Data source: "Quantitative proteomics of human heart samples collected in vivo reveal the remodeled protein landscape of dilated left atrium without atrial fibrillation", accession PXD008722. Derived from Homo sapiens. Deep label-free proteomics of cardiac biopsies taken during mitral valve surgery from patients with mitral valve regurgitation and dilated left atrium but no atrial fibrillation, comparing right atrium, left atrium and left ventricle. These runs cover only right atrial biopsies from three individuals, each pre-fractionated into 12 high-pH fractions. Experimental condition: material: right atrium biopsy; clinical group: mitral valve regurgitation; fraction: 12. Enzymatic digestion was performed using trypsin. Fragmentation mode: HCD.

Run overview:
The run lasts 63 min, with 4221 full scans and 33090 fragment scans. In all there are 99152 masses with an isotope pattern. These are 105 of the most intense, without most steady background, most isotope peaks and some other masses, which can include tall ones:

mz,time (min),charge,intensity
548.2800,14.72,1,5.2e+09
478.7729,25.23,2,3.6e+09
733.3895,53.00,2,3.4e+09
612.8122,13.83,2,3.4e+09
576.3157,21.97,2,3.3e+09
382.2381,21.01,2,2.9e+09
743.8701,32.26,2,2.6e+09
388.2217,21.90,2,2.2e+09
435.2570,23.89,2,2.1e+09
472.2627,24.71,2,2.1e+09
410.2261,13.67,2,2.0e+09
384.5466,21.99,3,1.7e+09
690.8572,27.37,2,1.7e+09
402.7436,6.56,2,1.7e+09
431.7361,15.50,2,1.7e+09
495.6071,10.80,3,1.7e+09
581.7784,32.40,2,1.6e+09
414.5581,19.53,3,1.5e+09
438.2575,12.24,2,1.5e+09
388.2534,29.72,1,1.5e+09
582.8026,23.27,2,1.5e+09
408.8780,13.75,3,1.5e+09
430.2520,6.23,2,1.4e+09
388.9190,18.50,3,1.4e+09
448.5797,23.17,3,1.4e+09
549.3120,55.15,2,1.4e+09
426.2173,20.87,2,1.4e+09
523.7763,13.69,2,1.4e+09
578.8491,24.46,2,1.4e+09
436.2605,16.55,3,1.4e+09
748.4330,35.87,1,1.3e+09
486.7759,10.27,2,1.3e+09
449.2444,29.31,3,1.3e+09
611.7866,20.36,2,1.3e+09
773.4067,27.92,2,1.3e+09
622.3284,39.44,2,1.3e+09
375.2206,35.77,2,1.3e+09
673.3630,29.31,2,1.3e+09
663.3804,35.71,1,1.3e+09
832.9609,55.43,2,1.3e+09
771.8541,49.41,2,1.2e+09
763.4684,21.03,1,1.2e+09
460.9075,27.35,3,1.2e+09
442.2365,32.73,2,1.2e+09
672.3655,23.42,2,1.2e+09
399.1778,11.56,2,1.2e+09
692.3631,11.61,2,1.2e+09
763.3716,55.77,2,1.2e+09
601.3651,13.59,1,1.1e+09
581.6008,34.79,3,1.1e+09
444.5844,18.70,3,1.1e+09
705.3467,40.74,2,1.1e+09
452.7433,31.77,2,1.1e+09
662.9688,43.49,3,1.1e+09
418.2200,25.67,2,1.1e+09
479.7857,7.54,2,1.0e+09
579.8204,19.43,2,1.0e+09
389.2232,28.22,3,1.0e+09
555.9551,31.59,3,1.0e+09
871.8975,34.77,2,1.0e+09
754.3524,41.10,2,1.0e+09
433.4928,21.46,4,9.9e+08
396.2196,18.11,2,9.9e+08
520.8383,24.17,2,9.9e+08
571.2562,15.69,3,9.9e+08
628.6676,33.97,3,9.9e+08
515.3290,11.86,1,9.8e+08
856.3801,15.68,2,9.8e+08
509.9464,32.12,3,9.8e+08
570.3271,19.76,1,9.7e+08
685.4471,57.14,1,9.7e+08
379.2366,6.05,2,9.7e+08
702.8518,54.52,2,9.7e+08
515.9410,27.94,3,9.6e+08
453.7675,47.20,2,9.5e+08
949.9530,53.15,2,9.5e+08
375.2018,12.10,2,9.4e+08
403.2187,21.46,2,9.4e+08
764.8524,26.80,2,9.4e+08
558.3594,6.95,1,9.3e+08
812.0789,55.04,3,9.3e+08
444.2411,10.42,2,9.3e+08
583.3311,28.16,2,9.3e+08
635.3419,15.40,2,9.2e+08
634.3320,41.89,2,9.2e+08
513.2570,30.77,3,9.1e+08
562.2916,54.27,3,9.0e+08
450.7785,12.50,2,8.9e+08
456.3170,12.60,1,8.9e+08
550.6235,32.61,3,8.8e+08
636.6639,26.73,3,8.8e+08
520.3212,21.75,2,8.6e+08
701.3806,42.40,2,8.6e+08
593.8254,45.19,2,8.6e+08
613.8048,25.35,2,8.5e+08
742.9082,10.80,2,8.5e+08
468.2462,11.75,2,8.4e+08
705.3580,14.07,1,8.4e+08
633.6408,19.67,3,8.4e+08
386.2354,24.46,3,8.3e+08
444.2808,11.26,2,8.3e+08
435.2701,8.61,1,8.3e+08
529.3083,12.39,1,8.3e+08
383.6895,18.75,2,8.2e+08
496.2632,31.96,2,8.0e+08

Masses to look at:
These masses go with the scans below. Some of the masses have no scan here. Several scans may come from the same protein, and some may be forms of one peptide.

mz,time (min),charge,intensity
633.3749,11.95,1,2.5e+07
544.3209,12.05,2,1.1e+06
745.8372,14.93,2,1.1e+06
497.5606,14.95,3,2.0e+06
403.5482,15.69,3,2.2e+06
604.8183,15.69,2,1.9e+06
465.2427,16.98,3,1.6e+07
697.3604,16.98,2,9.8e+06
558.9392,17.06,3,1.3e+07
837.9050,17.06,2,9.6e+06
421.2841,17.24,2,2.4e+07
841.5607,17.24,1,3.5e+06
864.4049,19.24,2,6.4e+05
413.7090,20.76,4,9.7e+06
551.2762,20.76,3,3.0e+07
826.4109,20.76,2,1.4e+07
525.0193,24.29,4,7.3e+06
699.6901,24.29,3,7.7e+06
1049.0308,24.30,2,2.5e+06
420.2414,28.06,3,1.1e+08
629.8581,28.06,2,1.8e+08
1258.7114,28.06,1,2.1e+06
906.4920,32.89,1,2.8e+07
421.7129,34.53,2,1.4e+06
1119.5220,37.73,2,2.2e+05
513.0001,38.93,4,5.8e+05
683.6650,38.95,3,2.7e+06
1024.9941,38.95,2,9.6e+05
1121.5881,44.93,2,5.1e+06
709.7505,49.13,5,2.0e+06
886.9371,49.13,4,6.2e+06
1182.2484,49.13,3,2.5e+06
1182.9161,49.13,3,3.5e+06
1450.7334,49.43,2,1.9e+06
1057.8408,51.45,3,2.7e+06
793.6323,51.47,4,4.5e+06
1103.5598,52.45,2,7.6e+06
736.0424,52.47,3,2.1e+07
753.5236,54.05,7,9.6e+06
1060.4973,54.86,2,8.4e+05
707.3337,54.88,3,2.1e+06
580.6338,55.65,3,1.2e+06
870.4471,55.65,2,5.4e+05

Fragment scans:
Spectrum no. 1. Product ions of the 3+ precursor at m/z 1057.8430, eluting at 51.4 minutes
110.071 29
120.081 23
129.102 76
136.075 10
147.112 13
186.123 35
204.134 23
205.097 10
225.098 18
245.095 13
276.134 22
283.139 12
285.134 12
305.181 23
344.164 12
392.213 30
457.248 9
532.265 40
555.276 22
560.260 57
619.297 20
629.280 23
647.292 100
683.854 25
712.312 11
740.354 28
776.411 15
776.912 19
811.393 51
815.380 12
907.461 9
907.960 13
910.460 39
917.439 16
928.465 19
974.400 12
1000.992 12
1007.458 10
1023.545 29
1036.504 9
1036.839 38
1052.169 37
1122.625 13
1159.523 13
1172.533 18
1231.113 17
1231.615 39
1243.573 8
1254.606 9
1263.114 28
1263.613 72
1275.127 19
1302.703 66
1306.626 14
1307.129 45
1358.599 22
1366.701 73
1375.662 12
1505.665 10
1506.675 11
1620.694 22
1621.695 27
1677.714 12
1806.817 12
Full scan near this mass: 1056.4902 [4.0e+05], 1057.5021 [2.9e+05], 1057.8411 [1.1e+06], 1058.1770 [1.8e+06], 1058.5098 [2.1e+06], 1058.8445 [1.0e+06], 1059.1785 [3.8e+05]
Ion assignments:
110.071	imm. H
120.081	imm. F
129.102	y1-H2O+
136.075	imm. Y
147.112	y1+
186.123	y2-H2O+
204.134	y2+
205.097	b2+
225.098	int HS
245.095	int PM(ox)
276.134	b3+
285.134	int FH
305.181	y3+
344.164	int PM(ox)V
392.213	y4+
457.248	int PM(ox)VL
532.265	a5+
555.276	y5+
560.260	b5+
619.297	a6+
629.280	b6-H2O+
647.292	b6+
683.854	y13++
740.354	y7+
776.411	y15++
776.912	y15++ M+1
811.393	y8+
815.380	b8+
907.461	y17++
907.960	y17++ M+1
910.460	y9+
928.465	b9+
1023.545	y10+
1036.504	parent-CH4SO+++
1052.169	parent-NH3+++
1172.533	b11+
1231.113	y24-CH4SO++
1231.615	y24-CH4SO++ M+1
1243.573	b12+
1254.606	y24-NH3++
1263.114	y24++
1263.613	y24++ M+1
1302.703	y13-CH4SO+
1306.626	y25++
1358.599	b13+
1366.701	y13+
1505.665	b14+
1506.675	b14+ M+1
1620.694	b15+
1621.695	b15+ M+1
1677.714	b16+
Putative peptide: FGAFHSPALEDADFDGKPM(ox)VLVAGQYSTGK
Probability: 99%

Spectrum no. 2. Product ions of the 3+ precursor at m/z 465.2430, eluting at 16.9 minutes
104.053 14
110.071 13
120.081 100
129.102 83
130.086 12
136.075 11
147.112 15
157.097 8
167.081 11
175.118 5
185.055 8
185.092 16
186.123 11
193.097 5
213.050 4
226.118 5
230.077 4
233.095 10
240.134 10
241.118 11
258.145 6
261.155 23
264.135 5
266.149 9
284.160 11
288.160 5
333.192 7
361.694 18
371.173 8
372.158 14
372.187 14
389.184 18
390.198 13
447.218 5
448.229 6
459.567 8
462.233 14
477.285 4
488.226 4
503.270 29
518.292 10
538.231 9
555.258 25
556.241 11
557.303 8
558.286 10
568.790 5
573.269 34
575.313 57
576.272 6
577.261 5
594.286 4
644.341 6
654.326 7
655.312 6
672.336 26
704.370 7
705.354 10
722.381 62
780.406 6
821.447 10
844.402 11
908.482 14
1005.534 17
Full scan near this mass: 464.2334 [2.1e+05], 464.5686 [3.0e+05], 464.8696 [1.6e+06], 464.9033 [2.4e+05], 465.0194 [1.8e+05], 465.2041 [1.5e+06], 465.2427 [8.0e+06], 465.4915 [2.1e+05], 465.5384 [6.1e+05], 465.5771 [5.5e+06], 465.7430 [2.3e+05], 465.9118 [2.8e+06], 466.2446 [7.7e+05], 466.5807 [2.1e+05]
Ion assignments:
104.053	imm. M
120.081	imm. F
129.102	y1-H2O+
130.086	y1-NH3+
147.112	y1+
157.097	int PS-CO
167.081	int PS-H2O
185.092	int PS
186.123	int GK
240.134	b2-H2O+
241.118	b2-NH3+
258.145	b2+
261.155	y2+
266.149	int PSV-H2O
284.160	int PSV
288.160	y5++
333.192	int FGK
361.694	y6++
371.173	b3-H2O+
372.158	b3-NH3+
372.187	y3-H2O+
389.184	b3+
390.198	y3+
459.567	parent-NH3+++
462.233	int FGKE
503.270	y9++
518.292	y4+
555.258	b5-H2O+
556.241	b5-NH3+
557.303	y5-H2O+
558.286	y5-NH3+
568.790	y10++
573.269	b5+
575.313	y5+
644.341	a6+
654.326	b6-H2O+
655.312	b6-NH3+
672.336	b6+
704.370	y6-H2O+
705.354	y6-NH3+
722.381	y6+
821.447	y7+
908.482	y8+
1005.534	y9+
Putative peptide: KEMPSVFGKENK
Probability: 99%

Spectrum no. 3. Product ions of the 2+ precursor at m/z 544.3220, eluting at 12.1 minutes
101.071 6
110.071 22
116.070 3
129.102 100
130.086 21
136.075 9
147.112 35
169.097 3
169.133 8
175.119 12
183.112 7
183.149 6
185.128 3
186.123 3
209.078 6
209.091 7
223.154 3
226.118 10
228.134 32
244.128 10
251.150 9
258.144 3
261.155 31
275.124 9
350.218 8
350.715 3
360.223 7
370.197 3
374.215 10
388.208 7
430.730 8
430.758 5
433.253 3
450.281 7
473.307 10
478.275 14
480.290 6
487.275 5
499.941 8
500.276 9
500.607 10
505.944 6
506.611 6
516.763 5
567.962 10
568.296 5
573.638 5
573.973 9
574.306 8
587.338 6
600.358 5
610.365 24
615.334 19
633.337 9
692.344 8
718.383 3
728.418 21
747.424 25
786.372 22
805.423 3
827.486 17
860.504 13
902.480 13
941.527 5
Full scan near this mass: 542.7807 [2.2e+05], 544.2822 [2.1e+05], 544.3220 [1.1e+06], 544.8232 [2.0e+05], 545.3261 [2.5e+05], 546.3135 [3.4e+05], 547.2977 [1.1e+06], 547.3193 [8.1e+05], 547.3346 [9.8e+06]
Ion assignments:
101.071	a2+
110.071	imm. H
129.102	y1-H2O+
130.086	y1-NH3+
147.112	y1+
223.154	int LH-CO
228.134	b3+
244.128	y2-NH3+
251.150	int LH
261.155	y2+
275.124	int HH
350.218	int VLH
360.223	y3+
374.215	y6++
388.208	int LHH
430.758	y7++
450.281	a5+
473.307	y4+
478.275	b5+
480.290	y8++
487.275	int VLHH
587.338	a6+
610.365	y5+
615.334	b6+
728.418	b7+
747.424	y6+
827.486	b8+
860.504	y7+
941.527	b9+
Putative peptide: GAVLHHLVNK
Probability: 99%

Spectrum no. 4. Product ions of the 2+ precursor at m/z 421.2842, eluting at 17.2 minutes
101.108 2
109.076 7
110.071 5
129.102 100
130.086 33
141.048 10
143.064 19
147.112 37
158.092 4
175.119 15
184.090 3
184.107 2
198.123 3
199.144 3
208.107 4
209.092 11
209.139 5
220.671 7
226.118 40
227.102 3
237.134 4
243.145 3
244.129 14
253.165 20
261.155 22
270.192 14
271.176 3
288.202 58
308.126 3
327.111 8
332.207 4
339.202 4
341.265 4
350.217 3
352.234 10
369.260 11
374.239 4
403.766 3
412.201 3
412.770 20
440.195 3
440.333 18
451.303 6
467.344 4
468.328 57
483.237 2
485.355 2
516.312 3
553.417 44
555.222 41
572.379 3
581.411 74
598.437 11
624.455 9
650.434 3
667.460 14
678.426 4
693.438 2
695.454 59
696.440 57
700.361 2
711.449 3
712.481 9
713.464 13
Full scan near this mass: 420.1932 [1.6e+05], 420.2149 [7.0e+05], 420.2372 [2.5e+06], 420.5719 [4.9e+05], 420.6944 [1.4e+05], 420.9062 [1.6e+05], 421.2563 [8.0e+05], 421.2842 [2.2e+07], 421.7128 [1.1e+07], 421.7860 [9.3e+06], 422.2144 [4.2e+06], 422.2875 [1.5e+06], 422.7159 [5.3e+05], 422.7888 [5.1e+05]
Ion assignments:
101.108	imm. K
129.102	y1-H2O+
130.086	y1-NH3+
147.112	y1+
199.144	int VV
243.145	y2-H2O+
244.129	y2-NH3+
253.165	b2-NH3+
261.155	y2+
270.192	b2+
341.265	a3+
352.234	b3-NH3+
369.260	b3+
374.239	y3+
412.770	parent-NH3++
440.333	a4+
451.303	b4-NH3+
468.328	b4+
553.417	a5+
572.379	y5+
581.411	b5+
667.460	a6+
678.426	b6-NH3+
695.454	b6+
711.449	y6-NH3+
Putative peptide: IRVVLNK
Probability: 99%

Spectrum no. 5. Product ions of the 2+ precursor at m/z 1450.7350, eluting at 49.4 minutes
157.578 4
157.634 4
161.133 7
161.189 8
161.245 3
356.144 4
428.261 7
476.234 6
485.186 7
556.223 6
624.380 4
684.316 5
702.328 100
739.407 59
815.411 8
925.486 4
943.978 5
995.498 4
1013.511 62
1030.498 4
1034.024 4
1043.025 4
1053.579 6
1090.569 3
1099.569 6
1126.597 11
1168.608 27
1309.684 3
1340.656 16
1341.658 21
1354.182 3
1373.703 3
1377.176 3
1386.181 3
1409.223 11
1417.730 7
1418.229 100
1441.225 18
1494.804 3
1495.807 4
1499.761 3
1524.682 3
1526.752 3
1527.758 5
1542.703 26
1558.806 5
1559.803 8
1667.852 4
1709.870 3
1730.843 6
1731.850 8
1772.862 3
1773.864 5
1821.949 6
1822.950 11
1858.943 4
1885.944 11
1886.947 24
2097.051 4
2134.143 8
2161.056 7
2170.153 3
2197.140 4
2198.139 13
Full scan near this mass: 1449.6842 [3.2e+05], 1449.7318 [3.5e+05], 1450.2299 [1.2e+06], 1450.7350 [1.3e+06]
Ion assignments:
356.144	int PEE
428.261	b4+
476.234	y4+
485.186	int PEEE
556.223	int PEEEA
624.380	b6+
684.316	y6-H2O+
702.328	y6+
739.407	b7+
815.411	y7+
925.486	b8+
995.498	y9-H2O+
1013.511	y9+
1053.579	b9+
1126.597	y10+
1168.608	b10+
1340.656	b12+
1341.658	b12+ M+1
1417.730	parent-CH4SO++
1418.229	parent-CH4SO++ M+1
1441.225	parent-NH3++
1494.804	y14-CH4SO+
1495.807	y14-CH4SO+ M+1
1526.752	b14+
1527.758	b14+ M+1
1558.806	y14+
1559.803	y14+ M+1
1730.843	y16+
1731.850	y16+ M+1
1772.862	b16+
1773.864	b16+ M+1
1821.949	b17-CH4SO+
1822.950	b17-CH4SO+ M+1
1885.944	b17+
1886.947	b17+ M+1
2197.140	b20+
2198.139	b20+ M+1
Putative peptide: RVATPVDWKDGDSVM(ox)VLPTIPEEEAK selected as M+2
Probability: 99%

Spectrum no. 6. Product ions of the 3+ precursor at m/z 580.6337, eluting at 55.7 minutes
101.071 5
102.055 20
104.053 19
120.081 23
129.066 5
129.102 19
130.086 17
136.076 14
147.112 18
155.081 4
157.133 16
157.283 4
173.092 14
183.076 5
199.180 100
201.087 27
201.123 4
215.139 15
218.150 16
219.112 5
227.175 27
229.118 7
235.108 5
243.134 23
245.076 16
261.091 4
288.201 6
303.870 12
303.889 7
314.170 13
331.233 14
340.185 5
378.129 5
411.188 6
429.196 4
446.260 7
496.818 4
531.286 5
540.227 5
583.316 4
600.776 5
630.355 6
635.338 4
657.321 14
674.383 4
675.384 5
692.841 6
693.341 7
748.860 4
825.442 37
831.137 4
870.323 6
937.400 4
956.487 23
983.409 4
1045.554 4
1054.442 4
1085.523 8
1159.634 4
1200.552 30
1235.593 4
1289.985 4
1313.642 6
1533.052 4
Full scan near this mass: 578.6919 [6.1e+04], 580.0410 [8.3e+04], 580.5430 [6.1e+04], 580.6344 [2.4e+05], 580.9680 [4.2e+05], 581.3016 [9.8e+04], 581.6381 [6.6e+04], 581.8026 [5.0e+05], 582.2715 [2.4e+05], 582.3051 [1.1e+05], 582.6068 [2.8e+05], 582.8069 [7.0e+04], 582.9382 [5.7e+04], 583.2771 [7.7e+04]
Ion assignments:
102.055	imm. E
104.053	imm. M
129.102	y1-H2O+
130.086	y1-NH3+
147.112	y1+
173.092	int EA-CO
183.076	int EA-H2O
199.180	a2+
201.087	int EA
201.123	y2-NH3+
215.139	int LE-CO
218.150	y2+
227.175	b2+
229.118	int LD
243.134	int LE
245.076	int DE
261.091	int EM
314.170	int LEA
331.233	y3+
429.196	int EALD
446.260	y4+
583.316	y5+
600.776	y10++
657.321	y11++
692.841	y12++
693.341	y12++ M+1
825.442	y7+
956.487	y8+
1085.523	y9+
1200.552	y10+
1313.642	y11+
Putative peptide: LLEALDEMLT(fo)HDIAK
Probability: 85%
Alternative assignments: anything else, 15%

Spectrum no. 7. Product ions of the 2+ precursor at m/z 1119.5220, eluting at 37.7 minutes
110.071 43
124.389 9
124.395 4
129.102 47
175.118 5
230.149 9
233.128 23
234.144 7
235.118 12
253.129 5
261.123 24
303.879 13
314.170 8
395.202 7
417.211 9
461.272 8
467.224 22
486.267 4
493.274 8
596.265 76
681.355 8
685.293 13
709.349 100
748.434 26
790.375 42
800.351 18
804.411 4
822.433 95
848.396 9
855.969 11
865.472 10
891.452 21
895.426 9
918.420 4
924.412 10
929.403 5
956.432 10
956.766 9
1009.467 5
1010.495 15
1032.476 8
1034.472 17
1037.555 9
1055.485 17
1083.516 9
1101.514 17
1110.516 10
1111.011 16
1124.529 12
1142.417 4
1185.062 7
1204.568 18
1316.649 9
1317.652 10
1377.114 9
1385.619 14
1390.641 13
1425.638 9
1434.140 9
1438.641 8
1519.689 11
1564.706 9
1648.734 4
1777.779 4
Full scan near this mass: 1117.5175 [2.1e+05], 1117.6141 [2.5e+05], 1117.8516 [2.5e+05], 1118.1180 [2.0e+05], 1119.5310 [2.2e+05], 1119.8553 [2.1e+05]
Ion assignments:
129.102	y1-H2O+
234.144	y2+
461.272	y4+
486.267	b4+
804.411	b7+
848.396	y7+
1032.476	b10+
1034.472	y8+
1110.516	parent-H2O++
1111.011	parent-NH3++
1204.568	b12+
1390.641	b13+
1519.689	b14+
1648.734	b15+
1777.779	b16+
Putative peptide: TIRDNFGGGNTAWEEENLSK
Probability: 90%

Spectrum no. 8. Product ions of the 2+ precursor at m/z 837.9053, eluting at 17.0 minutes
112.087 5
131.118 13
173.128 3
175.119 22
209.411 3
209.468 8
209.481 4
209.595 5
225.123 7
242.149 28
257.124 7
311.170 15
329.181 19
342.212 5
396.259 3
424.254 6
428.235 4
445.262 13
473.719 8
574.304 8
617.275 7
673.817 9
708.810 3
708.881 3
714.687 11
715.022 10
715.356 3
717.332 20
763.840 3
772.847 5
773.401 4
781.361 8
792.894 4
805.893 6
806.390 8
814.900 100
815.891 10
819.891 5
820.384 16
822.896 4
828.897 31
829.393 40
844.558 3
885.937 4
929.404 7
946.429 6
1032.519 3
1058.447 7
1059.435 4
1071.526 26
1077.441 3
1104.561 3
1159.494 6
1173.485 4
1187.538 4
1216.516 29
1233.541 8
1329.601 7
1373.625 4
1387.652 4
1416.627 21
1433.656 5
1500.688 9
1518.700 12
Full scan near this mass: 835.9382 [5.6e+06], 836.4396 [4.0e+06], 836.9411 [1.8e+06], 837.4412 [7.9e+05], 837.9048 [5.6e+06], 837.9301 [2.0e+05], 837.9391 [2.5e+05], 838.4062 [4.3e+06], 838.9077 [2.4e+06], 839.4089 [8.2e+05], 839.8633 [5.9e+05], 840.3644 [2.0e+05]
Ion assignments:
112.087	imm. R-NH3
175.119	y1+
225.123	b2-NH3+
242.149	b2+
311.170	b3-H2O+
329.181	b3+
424.254	b4-H2O+
428.235	y3-NH3+
445.262	y3+
473.719	y7++
574.304	y4+
617.275	y10++
673.817	y11++
717.332	y12++
772.847	y13-NH3++
781.361	y13++
828.897	parent-H2O++
829.393	parent-NH3++
929.404	y7-NH3+
946.429	y7+
1058.447	y8-NH3+
1159.494	y9-NH3+
1216.516	y10-NH3+
1233.541	y10+
1329.601	y11-NH3+
1416.627	y12-NH3+
1433.656	y12+
1500.688	b13+
Putative peptide: LQSIGTENT(fo)EENRR
Probability: 85%
Alternative assignments: anything else, 15%

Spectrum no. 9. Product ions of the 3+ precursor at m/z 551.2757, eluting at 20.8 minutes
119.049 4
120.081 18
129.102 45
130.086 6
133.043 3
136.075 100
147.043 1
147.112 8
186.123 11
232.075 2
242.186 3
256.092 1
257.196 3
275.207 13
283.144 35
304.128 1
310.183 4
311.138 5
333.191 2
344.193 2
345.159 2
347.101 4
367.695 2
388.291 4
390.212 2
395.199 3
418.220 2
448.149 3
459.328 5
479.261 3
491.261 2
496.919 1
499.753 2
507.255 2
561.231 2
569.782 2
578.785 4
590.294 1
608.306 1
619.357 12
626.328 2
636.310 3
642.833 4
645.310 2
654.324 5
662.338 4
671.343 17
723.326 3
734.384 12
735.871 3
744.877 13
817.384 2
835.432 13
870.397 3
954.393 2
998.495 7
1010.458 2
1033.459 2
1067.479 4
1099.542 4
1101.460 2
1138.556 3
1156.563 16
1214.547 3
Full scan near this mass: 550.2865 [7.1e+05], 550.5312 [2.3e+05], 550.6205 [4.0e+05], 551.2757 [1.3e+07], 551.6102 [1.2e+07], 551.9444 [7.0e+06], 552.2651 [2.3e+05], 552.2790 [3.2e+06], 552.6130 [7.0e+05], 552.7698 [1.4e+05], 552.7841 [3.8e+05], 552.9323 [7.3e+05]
Ion assignments:
120.081	imm. F
129.102	y1-H2O+
130.086	y1-NH3+
133.043	imm. C(cam)
136.075	imm. Y
147.112	y1+
186.123	int GK
232.075	int C(cam)A
242.186	int IK
257.196	y2-H2O+
275.207	y2+
283.144	a2+
310.183	y5++
311.138	b2+
333.191	int FGK
344.193	int GKGT
345.159	int C(cam)AI
347.101	int DC(cam)A
367.695	y6++
388.291	y3+
390.212	int FGKG
418.220	y7++
448.149	int TDC(cam)A
459.328	y4+
496.919	y13+++
499.753	y8++
569.782	y10-H2O++
578.785	y10++
619.357	y5+
626.328	a6+
636.310	b6-H2O+
642.833	y11++
654.324	b6+
662.338	y12-H2O++
671.343	y12++
734.384	y6+
735.871	y13-H2O++
744.877	y13++
817.384	b7+
835.432	y7+
998.495	y8+
1033.459	b9+
1099.542	y9+
1138.556	y10-H2O+
1156.563	y10+
Putative peptide: YFGKGTYTDC(cam)AIKK
Probability: 99%

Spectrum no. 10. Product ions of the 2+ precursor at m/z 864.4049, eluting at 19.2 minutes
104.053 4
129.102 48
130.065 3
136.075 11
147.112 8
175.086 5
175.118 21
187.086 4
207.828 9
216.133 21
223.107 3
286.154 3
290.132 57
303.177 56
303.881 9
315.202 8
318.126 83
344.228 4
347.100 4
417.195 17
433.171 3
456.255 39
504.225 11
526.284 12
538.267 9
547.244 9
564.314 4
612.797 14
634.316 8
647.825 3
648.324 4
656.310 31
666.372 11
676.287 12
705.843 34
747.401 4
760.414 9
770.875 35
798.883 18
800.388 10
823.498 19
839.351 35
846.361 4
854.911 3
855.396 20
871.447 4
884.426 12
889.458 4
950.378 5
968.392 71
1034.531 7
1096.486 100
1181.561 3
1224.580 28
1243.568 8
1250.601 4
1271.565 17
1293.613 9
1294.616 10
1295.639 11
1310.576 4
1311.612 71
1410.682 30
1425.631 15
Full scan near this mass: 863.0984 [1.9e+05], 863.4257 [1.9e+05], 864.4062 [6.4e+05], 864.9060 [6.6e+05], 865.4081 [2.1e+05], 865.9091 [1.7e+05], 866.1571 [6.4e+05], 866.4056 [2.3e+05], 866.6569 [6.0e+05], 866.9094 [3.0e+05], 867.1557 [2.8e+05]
Ion assignments:
104.053	imm. M
136.075	imm. Y
175.118	y1+
216.133	int SK
286.154	y3-NH3+
290.132	a2+
303.177	y3+
315.202	int VSK
318.126	b2+
344.228	int SKK
417.195	b3+
504.225	b4+
547.244	y5+
612.797	y10++
656.310	y11++
676.287	y6+
705.843	y12++
760.414	b6+
798.883	y13++
839.351	y7+
855.396	parent-H2O++
871.447	b7-H2O+
889.458	b7+
950.378	y8-H2O+
968.392	y8+
1096.486	y9+
1181.561	b9+
1224.580	y10+
1293.613	y11-H2O+
1294.616	y11-H2O+ M+1
1311.612	y11+
1410.682	y12+
1425.631	b11+
Putative peptide: MWVSKKEYEEDGAR
Probability: 99%

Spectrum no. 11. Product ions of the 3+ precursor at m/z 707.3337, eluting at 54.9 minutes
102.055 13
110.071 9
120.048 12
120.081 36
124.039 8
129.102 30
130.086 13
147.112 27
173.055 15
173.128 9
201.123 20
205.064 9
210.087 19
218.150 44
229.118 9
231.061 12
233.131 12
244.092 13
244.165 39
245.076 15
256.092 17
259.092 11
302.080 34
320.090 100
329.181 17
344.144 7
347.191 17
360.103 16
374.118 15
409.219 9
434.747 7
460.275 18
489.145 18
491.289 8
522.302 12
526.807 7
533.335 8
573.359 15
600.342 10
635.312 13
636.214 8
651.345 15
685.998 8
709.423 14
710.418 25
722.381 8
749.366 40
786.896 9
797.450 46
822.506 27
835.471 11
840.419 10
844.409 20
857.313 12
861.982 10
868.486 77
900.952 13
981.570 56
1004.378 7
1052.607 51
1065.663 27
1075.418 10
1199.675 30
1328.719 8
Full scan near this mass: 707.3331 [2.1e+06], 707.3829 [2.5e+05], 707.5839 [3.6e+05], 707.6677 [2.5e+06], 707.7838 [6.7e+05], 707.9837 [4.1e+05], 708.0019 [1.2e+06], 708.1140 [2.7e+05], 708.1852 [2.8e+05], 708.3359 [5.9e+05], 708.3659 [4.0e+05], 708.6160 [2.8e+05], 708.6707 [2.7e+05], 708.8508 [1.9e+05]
Ion assignments:
102.055	imm. E
110.071	imm. H
120.081	imm. F
129.102	y1-H2O+
130.086	y1-NH3+
147.112	y1+
173.055	b2+
201.123	y2-NH3+
205.064	int GM(ox)
218.150	y2+
229.118	int LD
231.061	int DD
245.076	int DE
256.092	b3-CH4SO+
259.092	int EE
302.080	b3-H2O+
320.090	b3+
329.181	y3-H2O+
344.144	int LDD
347.191	y3+
360.103	int DDE
374.118	int DEE
409.219	int LASH
434.747	y8++
460.275	y4+
489.145	int DDEE
491.289	y9++
526.807	y10++
573.359	y5+
600.342	y11++
685.998	parent-CH4SO+++
710.418	y6+
786.896	y14++
797.450	y7+
844.409	y15++
857.313	b8-CH4SO+
868.486	y8+
900.952	y16++
981.570	y9+
1004.378	b9-CH4SO+
1052.607	y10+
1075.418	b10-CH4SO+
1199.675	y11+
1328.719	y12+
Putative peptide: DGM(ox)LDDEEFALASHLIEAK
Probability: 99%

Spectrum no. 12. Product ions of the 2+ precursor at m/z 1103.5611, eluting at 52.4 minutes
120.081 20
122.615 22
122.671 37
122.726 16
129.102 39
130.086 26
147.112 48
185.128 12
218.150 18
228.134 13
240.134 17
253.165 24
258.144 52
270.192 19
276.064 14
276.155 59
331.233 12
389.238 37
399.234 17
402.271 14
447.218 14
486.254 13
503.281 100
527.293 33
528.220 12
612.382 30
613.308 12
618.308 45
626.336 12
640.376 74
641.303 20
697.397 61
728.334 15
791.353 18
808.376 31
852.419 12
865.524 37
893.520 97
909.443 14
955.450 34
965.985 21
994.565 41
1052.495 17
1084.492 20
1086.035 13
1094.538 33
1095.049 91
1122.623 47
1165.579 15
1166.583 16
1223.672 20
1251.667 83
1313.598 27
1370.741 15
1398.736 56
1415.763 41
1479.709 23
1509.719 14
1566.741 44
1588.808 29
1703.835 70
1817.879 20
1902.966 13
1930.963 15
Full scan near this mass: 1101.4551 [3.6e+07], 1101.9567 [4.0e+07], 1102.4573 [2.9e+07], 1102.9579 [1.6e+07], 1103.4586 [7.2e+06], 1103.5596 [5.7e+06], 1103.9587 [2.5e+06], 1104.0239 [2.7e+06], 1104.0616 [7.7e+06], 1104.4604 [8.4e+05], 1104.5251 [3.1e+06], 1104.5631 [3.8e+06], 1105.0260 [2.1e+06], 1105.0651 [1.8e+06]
Ion assignments:
120.081	imm. F
129.102	y1-H2O+
130.086	y1-NH3+
147.112	y1+
228.134	int NL
253.165	b2-NH3+
258.144	y2-H2O+
270.192	b2+
276.155	y2+
389.238	y3+
399.234	b3+
486.254	y4-NH3+
503.281	y4+
527.293	b4+
612.382	a5+
618.308	y5+
626.336	b11++
640.376	b5+
697.397	b6+
791.353	y6-NH3+
808.376	y6+
852.419	b14++
865.524	a8+
893.520	b8+
909.443	b15++
955.450	y7+
965.985	b16++
994.565	b9+
1084.492	y8+
1095.049	parent-NH3++
1122.623	b10+
1223.672	a11+
1251.667	b11+
1313.598	y10+
1370.741	a12+
1398.736	b12+
1509.719	y12+
1566.741	y13+
1588.808	b13+
1703.835	b14+
1817.879	b15+
1902.966	a16+
1930.963	b16+
Putative peptide: LREQLGPVTQEFW(kyn)DNLEK
Probability: 90%

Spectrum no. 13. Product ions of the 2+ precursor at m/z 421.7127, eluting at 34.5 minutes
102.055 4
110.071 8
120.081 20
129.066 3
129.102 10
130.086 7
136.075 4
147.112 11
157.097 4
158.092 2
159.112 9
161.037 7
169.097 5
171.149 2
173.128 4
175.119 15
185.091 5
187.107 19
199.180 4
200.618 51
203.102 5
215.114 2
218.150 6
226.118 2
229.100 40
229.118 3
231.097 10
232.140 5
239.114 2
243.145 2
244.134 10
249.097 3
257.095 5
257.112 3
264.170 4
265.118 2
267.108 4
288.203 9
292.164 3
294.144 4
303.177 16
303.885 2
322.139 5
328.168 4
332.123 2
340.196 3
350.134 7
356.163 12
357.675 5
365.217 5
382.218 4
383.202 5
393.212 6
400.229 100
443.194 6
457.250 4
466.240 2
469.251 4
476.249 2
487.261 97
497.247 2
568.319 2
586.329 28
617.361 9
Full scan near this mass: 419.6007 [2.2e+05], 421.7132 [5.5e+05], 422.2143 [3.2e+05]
Ion assignments:
129.066	int AG
157.097	int SP-CO
158.092	y1-NH3+
159.112	int VS-CO
169.097	int PA
175.119	y1+
185.091	int SP
187.107	int VS
200.618	y4++
215.114	y2-NH3+
226.118	int PAG
229.100	a2+
232.140	y2+
244.134	y5++
257.095	b2+
303.177	y3+
328.168	a3+
356.163	b3+
382.218	y4-H2O+
383.202	y4-NH3+
400.229	y4+
443.194	b4+
469.251	y5-H2O+
487.261	y5+
568.319	y6-H2O+
586.329	y6+
Putative peptide: C(pyrocam)IVSPAGR
Probability: 75%
Alternative assignments: anything else, 25%

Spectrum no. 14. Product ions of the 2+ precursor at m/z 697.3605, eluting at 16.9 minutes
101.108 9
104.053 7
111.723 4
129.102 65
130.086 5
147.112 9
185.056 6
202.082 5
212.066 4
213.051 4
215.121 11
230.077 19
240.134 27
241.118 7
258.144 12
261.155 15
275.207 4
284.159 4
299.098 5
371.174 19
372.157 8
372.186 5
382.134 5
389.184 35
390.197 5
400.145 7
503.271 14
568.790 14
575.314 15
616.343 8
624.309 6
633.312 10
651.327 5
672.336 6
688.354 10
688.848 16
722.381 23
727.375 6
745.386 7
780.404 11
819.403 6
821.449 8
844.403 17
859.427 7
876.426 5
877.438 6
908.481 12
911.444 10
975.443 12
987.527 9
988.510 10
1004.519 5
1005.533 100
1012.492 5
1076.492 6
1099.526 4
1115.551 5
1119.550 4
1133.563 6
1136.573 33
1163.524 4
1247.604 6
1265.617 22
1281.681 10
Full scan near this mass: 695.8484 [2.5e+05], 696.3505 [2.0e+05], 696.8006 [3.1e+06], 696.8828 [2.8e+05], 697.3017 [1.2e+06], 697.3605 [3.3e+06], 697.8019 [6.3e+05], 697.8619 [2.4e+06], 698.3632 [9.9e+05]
The same neutral mass as scan 2, in a different charge state and at about the same time. Shared peaks include scan 2's y3+, y5+, y6+, y7+, y8+, y9+, y9++ and y10++.
Ion assignments:
101.108	a1+
104.053	imm. M
129.102	y1-H2O+
130.086	y1-NH3+
147.112	y1+
240.134	b2-H2O+
241.118	b2-NH3+
258.144	b2+
261.155	y2+
284.159	int PSV
371.174	b3-H2O+
372.157	b3-NH3+
372.186	y3-H2O+
389.184	b3+
390.197	y3+
503.271	y9++
568.790	y10++
575.314	y5+
616.343	int PSVFGK
624.309	b11++
633.312	y11++
672.336	b6+
688.354	parent-H2O++
688.848	parent-NH3++
722.381	y6+
819.403	b7+
821.449	y7+
876.426	b8+
908.481	y8+
987.527	y9-H2O+
988.510	y9-NH3+
1004.519	b9+
1005.533	y9+
1115.551	b10-H2O+
1119.550	y10-NH3+
1133.563	b10+
1136.573	y10+
1247.604	b11+
1265.617	y11+
Putative peptide: KEMPSVFGKENK
Probability: 99%

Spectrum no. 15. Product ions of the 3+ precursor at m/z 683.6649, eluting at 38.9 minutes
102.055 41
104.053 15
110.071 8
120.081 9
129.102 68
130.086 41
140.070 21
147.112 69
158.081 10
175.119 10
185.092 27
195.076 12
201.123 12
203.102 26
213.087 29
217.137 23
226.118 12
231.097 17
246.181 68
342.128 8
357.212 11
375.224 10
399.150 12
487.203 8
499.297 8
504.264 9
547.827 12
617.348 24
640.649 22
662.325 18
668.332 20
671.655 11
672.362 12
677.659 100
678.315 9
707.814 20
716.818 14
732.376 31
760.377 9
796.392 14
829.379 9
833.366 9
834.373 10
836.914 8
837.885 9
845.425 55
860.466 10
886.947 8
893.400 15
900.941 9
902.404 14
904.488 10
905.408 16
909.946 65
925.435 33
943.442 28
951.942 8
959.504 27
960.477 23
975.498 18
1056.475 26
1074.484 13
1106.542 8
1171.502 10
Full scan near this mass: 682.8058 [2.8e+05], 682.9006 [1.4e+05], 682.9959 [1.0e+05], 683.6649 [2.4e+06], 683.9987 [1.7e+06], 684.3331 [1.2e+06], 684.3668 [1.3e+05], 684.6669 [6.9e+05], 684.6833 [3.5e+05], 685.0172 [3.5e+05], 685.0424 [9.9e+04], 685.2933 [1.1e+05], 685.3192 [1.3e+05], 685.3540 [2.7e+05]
Ion assignments:
102.055	a1+
104.053	imm. M
129.102	y1-H2O+
130.086	y1-NH3+
147.112	y1+
203.102	a2+
213.087	b2-H2O+
231.097	b2+
246.181	y2+
342.128	b3-H2O+
357.212	y3-H2O+
375.224	y3+
399.150	b4-H2O+
487.203	int DLEE
504.264	y4+
617.348	y5+
640.649	y16+++
668.332	b6-H2O+
677.659	parent-H2O+++
707.814	b12-H2O++
716.818	b12++
732.376	y6+
760.377	y12++
796.392	b7-H2O+
829.379	b14-NH3++
836.914	y14-NH3++
837.885	b14++
845.425	y14++
860.466	y7+
893.400	b15-H2O++
900.941	y15-H2O++
902.404	b15++
909.946	y15++
925.435	b8-H2O+
943.442	b8+
951.942	b16++
960.477	y16++
975.498	y8+
1056.475	b9-H2O+
1074.484	b9+
1106.542	y9+
1171.502	b10-H2O+
Putative peptide: ETEGLRQEMS(fo)KDLEEVK
Probability: 90%

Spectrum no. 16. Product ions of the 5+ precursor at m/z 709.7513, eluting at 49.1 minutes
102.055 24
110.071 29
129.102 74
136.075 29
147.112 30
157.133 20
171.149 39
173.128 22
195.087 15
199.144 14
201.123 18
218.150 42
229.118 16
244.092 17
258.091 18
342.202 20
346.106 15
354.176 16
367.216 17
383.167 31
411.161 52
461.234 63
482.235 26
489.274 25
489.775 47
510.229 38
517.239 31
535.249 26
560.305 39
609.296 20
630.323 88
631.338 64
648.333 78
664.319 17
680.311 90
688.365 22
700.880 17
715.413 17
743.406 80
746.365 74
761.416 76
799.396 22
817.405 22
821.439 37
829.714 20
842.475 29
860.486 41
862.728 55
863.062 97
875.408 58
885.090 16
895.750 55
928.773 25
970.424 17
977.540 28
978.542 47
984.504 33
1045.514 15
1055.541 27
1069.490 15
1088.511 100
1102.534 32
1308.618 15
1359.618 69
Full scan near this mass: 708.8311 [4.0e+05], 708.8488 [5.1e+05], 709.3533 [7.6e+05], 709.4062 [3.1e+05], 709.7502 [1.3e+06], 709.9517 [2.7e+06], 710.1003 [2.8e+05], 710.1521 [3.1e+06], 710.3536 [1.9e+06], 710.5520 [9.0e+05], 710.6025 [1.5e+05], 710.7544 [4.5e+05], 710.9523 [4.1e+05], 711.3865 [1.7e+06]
Ion assignments:
102.055	a1+
110.071	imm. H
129.102	y1-H2O+
136.075	imm. Y
147.112	y1+
171.149	int VV-CO
195.087	int GH
199.144	int VV
201.123	y2-NH3+
218.150	y2+
244.092	b2+
258.091	int PC(cam)
354.176	b3-H2O+
411.161	int TDGH
461.234	y4+
517.239	b4-H2O+
535.249	b4+
560.305	y5+
630.323	b5-H2O+
631.338	y6+
648.333	b5+
680.311	y13++
688.365	int PLEGYK
743.406	b6-H2O+
746.365	y7+
761.416	b6+
842.475	b7-H2O+
860.486	b7+
862.728	y24+++
863.062	y24+++ M+1
875.408	y8+
895.750	y25+++
928.773	y26+++
1045.514	y10+
1088.511	y20++
1102.534	y11+
1359.618	y13+
Putative peptide: ENKYLIVVTDGHPLEGYKEPC(cam)GGLEDAVNEAK
Probability: 99%

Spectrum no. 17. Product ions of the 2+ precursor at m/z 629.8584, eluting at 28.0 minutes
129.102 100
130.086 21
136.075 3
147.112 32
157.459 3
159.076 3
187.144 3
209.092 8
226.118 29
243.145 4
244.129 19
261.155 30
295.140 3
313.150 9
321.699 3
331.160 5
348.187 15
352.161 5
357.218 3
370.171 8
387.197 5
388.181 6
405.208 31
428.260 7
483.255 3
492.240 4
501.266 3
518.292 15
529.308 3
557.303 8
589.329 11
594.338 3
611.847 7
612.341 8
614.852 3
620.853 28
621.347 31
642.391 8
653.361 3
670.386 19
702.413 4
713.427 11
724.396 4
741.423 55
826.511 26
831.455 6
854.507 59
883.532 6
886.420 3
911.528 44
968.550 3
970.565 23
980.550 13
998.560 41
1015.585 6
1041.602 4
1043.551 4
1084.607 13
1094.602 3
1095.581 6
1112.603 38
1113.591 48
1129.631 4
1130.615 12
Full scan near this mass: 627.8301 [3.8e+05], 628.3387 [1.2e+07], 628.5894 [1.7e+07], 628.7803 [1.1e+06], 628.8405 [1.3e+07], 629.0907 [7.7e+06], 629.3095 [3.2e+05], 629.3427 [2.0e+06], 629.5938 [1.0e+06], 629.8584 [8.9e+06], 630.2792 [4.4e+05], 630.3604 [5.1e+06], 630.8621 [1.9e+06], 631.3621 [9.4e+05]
Ion assignments:
129.102	y1-H2O+
130.086	y1-NH3+
147.112	y1+
159.076	b2+
243.145	y2-H2O+
244.129	y2-NH3+
261.155	y2+
331.160	y3-NH3+
348.187	y3+
387.197	y4-H2O+
388.181	y4-NH3+
405.208	y4+
428.260	b4+
501.266	y5-NH3+
518.292	y5+
529.308	a5+
557.303	b5+
589.329	y6+
594.338	y11++
620.853	parent-H2O++
621.347	parent-NH3++
642.391	a6+
653.361	b6-NH3+
670.386	b6+
702.413	y7+
713.427	a7+
724.396	b7-NH3+
741.423	b7+
826.511	a8+
831.455	y8+
854.507	b8+
883.532	a9+
911.528	b9+
970.565	a10+
980.550	b10-H2O+
998.560	b10+
1084.607	a11+
1094.602	b11-H2O+
1095.581	b11-NH3+
1112.603	b11+
Putative peptide: ASLRELALGSNK
Probability: 99%

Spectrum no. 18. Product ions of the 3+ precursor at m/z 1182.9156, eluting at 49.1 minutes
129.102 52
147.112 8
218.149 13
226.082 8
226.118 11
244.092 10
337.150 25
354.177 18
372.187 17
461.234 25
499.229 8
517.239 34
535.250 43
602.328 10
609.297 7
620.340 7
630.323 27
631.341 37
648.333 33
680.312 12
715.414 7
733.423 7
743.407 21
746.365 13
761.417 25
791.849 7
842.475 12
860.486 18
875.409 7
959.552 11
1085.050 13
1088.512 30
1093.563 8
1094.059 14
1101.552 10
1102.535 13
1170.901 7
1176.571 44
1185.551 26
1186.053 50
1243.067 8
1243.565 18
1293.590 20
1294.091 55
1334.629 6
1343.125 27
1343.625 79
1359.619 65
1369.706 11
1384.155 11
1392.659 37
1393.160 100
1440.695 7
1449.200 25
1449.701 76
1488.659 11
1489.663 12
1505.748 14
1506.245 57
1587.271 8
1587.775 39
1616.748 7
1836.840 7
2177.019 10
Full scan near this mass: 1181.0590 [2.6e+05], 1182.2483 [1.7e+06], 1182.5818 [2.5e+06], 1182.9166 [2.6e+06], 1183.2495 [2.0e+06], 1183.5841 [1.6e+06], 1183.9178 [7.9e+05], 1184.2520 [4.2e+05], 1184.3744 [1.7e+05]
Ion assignments:
129.102	y1-H2O+
147.112	y1+
218.149	y2+
226.082	b2-H2O+
244.092	b2+
354.177	b3-H2O+
372.187	b3+
461.234	y4+
517.239	b4-H2O+
535.250	b4+
620.340	a5+
630.323	b5-H2O+
631.341	y6+
648.333	b5+
680.312	y13++
733.423	a6+
743.407	b6-H2O+
746.365	y7+
761.417	b6+
842.475	b7-H2O+
860.486	b7+
875.409	y8+
959.552	b8+
1085.050	b19-NH3++
1088.512	y20++
1093.563	b19++
1094.059	b19++ M+1
1102.535	y11+
1176.571	parent-NH3+++
1185.551	y22++
1186.053	y22++ M+1
1243.067	y23++
1243.565	y23++ M+1
1293.590	y24++
1294.091	y24++ M+1
1343.125	y25++
1343.625	y25++ M+1
1359.619	y13+
1369.706	b12+
1384.155	y26-NH3++
1392.659	y26++
1393.160	y26++ M+1
1440.695	y27-NH3++
1449.200	y27++
1449.701	y27++ M+1
1488.659	y14+
1489.663	y14+ M+1
1505.748	y28++
1506.245	y28++ M+1
1587.271	y29++
1587.775	y29++ M+1
1616.748	y15+
1836.840	y17+
Putative peptide: ENKYLIVVTDGHPLEGYKEPC(cam)GGLEDAVNEAK selected as M+2
Probability: 99%

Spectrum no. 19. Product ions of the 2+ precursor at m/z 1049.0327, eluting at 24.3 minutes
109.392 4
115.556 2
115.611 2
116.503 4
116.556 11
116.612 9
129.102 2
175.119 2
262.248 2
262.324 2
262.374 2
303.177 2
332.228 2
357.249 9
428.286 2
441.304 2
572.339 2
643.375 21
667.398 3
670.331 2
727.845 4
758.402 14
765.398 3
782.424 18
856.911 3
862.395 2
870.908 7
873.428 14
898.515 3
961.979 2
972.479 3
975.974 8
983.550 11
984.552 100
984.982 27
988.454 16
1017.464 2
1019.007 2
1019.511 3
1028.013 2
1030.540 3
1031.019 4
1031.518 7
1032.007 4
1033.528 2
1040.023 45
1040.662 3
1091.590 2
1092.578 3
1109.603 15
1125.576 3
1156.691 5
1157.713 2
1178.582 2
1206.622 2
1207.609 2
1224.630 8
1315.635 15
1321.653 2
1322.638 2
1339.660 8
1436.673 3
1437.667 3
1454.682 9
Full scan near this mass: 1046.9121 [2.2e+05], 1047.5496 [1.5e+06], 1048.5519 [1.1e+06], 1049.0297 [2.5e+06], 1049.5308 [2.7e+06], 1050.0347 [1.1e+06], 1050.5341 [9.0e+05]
Ion assignments:
129.102	y1-H2O+
357.249	y3+
428.286	y4+
441.304	b3+
572.339	y6+
643.375	y7+
667.398	b5+
670.331	b11++
727.845	b12++
758.402	y8+
765.398	b6-NH3+
782.424	b6+
862.395	b16-NH3++
870.908	b16++
873.428	y9+
961.979	y18-H2O++
975.974	b18++
988.454	y10+
1040.023	parent-H2O++
1091.590	b9-H2O+
1092.578	b9-NH3+
1109.603	b9+
1206.622	b10-H2O+
1207.609	b10-NH3+
1224.630	b10+
1315.635	y13+
1321.653	b11-H2O+
1322.638	b11-NH3+
1339.660	b11+
1436.673	b12-H2O+
1437.667	b12-NH3+
1454.682	b12+
Putative peptide: RRKPEDVLDDDDAGSAPLK
Probability: 99%

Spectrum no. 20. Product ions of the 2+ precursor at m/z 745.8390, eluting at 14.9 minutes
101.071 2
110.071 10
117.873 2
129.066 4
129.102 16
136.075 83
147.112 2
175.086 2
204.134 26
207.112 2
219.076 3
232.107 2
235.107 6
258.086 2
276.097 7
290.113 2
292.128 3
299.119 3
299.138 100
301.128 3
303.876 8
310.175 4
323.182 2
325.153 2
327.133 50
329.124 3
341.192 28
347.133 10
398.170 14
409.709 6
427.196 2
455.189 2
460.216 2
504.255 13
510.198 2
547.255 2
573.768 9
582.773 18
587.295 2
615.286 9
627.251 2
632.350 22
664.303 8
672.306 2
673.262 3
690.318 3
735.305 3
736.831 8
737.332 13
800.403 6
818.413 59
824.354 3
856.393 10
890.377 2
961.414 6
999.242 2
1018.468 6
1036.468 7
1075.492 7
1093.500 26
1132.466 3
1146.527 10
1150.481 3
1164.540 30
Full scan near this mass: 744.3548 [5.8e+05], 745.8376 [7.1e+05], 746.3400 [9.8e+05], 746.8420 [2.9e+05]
Ion assignments:
101.071	int AG-CO
110.071	imm. H
129.066	int AG
129.102	y1-H2O+
136.075	imm. Y
147.112	y1+
204.134	y2+
207.112	int YA-CO
235.107	int YA
276.097	int GW(diox)
290.113	int W(diox)A
292.128	int YAG
299.138	a2+
301.128	int YH
323.182	y3-H2O+
327.133	b2+
341.192	y3+
347.133	int AGW(diox)
398.170	b3+
409.709	y7++
427.196	a4+
455.189	b4+
504.255	y4+
510.198	int YAGW(diox)
547.255	y9++
573.768	y10-H2O++
582.773	y10++
632.350	y5+
664.303	y11++
673.262	b5+
736.831	parent-H2O++
737.332	parent-H2O++ M+1
800.403	y7-H2O+
818.413	y7+
1018.468	y8-H2O+
1075.492	y9-H2O+
1093.500	y9+
1132.466	b9-H2O+
1146.527	y10-H2O+
1150.481	b9+
1164.540	y10+
Putative peptide: YYAGW(diox)ADKYHGK
Probability: 90%

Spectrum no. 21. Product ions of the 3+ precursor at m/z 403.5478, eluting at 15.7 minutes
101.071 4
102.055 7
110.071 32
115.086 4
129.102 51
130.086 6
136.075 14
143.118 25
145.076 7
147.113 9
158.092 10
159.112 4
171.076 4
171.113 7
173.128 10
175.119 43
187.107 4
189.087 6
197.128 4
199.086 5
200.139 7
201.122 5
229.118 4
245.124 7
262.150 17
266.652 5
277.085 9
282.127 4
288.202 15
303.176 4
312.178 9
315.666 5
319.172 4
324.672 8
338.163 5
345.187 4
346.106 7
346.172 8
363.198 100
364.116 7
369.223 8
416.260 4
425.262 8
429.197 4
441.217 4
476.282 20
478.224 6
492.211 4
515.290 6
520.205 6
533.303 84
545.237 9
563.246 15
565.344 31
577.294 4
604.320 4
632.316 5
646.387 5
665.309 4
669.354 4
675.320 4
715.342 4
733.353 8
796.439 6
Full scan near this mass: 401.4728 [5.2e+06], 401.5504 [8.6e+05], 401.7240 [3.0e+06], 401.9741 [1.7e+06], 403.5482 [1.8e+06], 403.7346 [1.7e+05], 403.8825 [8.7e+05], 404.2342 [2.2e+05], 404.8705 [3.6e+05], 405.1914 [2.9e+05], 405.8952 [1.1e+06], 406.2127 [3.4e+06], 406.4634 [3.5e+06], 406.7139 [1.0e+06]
Ion assignments:
102.055	imm. E
143.118	int LG-CO
158.092	y1-NH3+
171.076	int TS-H2O
171.113	int LG
173.128	int SL-CO
175.119	y1+
189.087	int TS
200.139	b2+
201.122	int SL
245.124	y2-NH3+
262.150	y2+
277.085	int M(ox)E
282.127	b5++
345.187	y3-H2O+
346.106	int M(ox)ES-H2O
346.172	y3-NH3+
363.198	y3+
364.116	int M(ox)ES
476.282	y4+
492.211	int KM(ox)ES
515.290	y5-H2O+
533.303	y5+
545.237	b5-H2O+
563.246	b5+
646.387	y6+
669.354	b7-CH4SO+
715.342	b7-H2O+
733.353	b7+
Putative peptide: AKM(ox)ESLGITSR
Probability: 98%

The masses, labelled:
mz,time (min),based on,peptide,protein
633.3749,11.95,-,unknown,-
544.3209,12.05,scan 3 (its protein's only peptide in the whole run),GAVLHHLVNK,CHAMP1 (rests on one peptide)
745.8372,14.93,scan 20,YYAGW(diox)ADKYHGK,ALDH2
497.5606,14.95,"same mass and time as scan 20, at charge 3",YYAGW(diox)ADKYHGK,ALDH2
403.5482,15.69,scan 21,AKM(ox)ESLGITSR,C8A
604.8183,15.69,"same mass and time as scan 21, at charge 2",AKM(ox)ESLGITSR,C8A
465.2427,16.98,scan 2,KEMPSVFGKENK,EHD2 (or a close relative)
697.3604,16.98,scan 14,KEMPSVFGKENK,EHD2 (or a close relative)
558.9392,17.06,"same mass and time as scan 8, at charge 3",LQSIGTENT(fo)EENRR,ALDOA
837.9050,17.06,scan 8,LQSIGTENT(fo)EENRR,ALDOA
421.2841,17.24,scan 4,IRVVLNK,EHD2 (or a close relative)
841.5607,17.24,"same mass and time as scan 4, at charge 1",IRVVLNK,EHD2 (or a close relative)
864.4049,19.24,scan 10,MWVSKKEYEEDGAR,ACTR1A
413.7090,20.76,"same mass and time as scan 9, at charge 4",YFGKGTYTDC(cam)AIKK,COL6A1
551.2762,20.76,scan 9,YFGKGTYTDC(cam)AIKK,COL6A1
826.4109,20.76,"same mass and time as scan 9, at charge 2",YFGKGTYTDC(cam)AIKK,COL6A1
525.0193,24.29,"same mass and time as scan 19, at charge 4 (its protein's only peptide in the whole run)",RRKPEDVLDDDDAGSAPLK,BSG (rests on one peptide)
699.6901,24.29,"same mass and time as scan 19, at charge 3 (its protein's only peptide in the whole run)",RRKPEDVLDDDDAGSAPLK,BSG (rests on one peptide)
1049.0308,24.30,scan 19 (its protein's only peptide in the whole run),RRKPEDVLDDDDAGSAPLK,BSG (rests on one peptide)
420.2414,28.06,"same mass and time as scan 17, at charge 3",ASLRELALGSNK,RNH1
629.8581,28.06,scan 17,ASLRELALGSNK,RNH1
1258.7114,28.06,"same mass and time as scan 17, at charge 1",ASLRELALGSNK,RNH1
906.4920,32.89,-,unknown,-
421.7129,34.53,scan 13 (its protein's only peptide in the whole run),C(pyrocam)IVSPAGR (uncertain),"LYPLAL1, if the peptide is right (rests on one peptide)"
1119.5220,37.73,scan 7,TIRDNFGGGNTAWEEENLSK,CRELD1
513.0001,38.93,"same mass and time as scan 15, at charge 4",ETEGLRQEMS(fo)KDLEEVK,APOA1
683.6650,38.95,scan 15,ETEGLRQEMS(fo)KDLEEVK,APOA1
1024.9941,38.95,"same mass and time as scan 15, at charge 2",ETEGLRQEMS(fo)KDLEEVK,APOA1
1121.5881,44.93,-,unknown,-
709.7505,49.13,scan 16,ENKYLIVVTDGHPLEGYKEPC(cam)GGLEDAVNEAK,COL6A1
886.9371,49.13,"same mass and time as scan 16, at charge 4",ENKYLIVVTDGHPLEGYKEPC(cam)GGLEDAVNEAK,COL6A1
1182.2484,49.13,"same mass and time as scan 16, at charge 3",ENKYLIVVTDGHPLEGYKEPC(cam)GGLEDAVNEAK,COL6A1
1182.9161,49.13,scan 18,ENKYLIVVTDGHPLEGYKEPC(cam)GGLEDAVNEAK selected as M+2,COL6A1
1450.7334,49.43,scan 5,RVATPVDWKDGDSVM(ox)VLPTIPEEEAK selected as M+2,PRDX6
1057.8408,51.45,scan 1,FGAFHSPALEDADFDGKPM(ox)VLVAGQYSTGK,EHD2
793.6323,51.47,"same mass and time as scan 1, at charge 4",FGAFHSPALEDADFDGKPM(ox)VLVAGQYSTGK,EHD2
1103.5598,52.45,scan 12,LREQLGPVTQEFW(kyn)DNLEK,APOA1
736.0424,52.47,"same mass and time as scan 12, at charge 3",LREQLGPVTQEFW(kyn)DNLEK,APOA1
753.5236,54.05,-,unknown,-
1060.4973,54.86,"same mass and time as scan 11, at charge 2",DGM(ox)LDDEEFALASHLIEAK,EHD2
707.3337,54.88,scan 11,DGM(ox)LDDEEFALASHLIEAK,EHD2
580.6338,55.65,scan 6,LLEALDEMLT(fo)HDIAK,EHD2
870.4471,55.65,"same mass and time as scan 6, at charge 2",LLEALDEMLT(fo)HDIAK,EHD2

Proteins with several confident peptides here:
- Scans 1, 2, 4, 6, 11 and 14: 5 peptides of EH domain-containing protein 2 (EHD2, Q9NZN4). These scans cover residues 42-71, 214-220, 316-327, 378-392 and 498-516 of its 543 residues. 2 of the peptides could also come from a close relative.
- Scans 9, 16 and 18: 2 peptides of Collagen alpha-1(VI) chain (COL6A1, P12109). These scans cover residues 122-135 and 149-180 of its 1028 residues.
- Scans 12 and 15: 2 peptides of Apolipoprotein A-I (APOA1, P02647). These scans cover residues 84-118 of its 267 residues.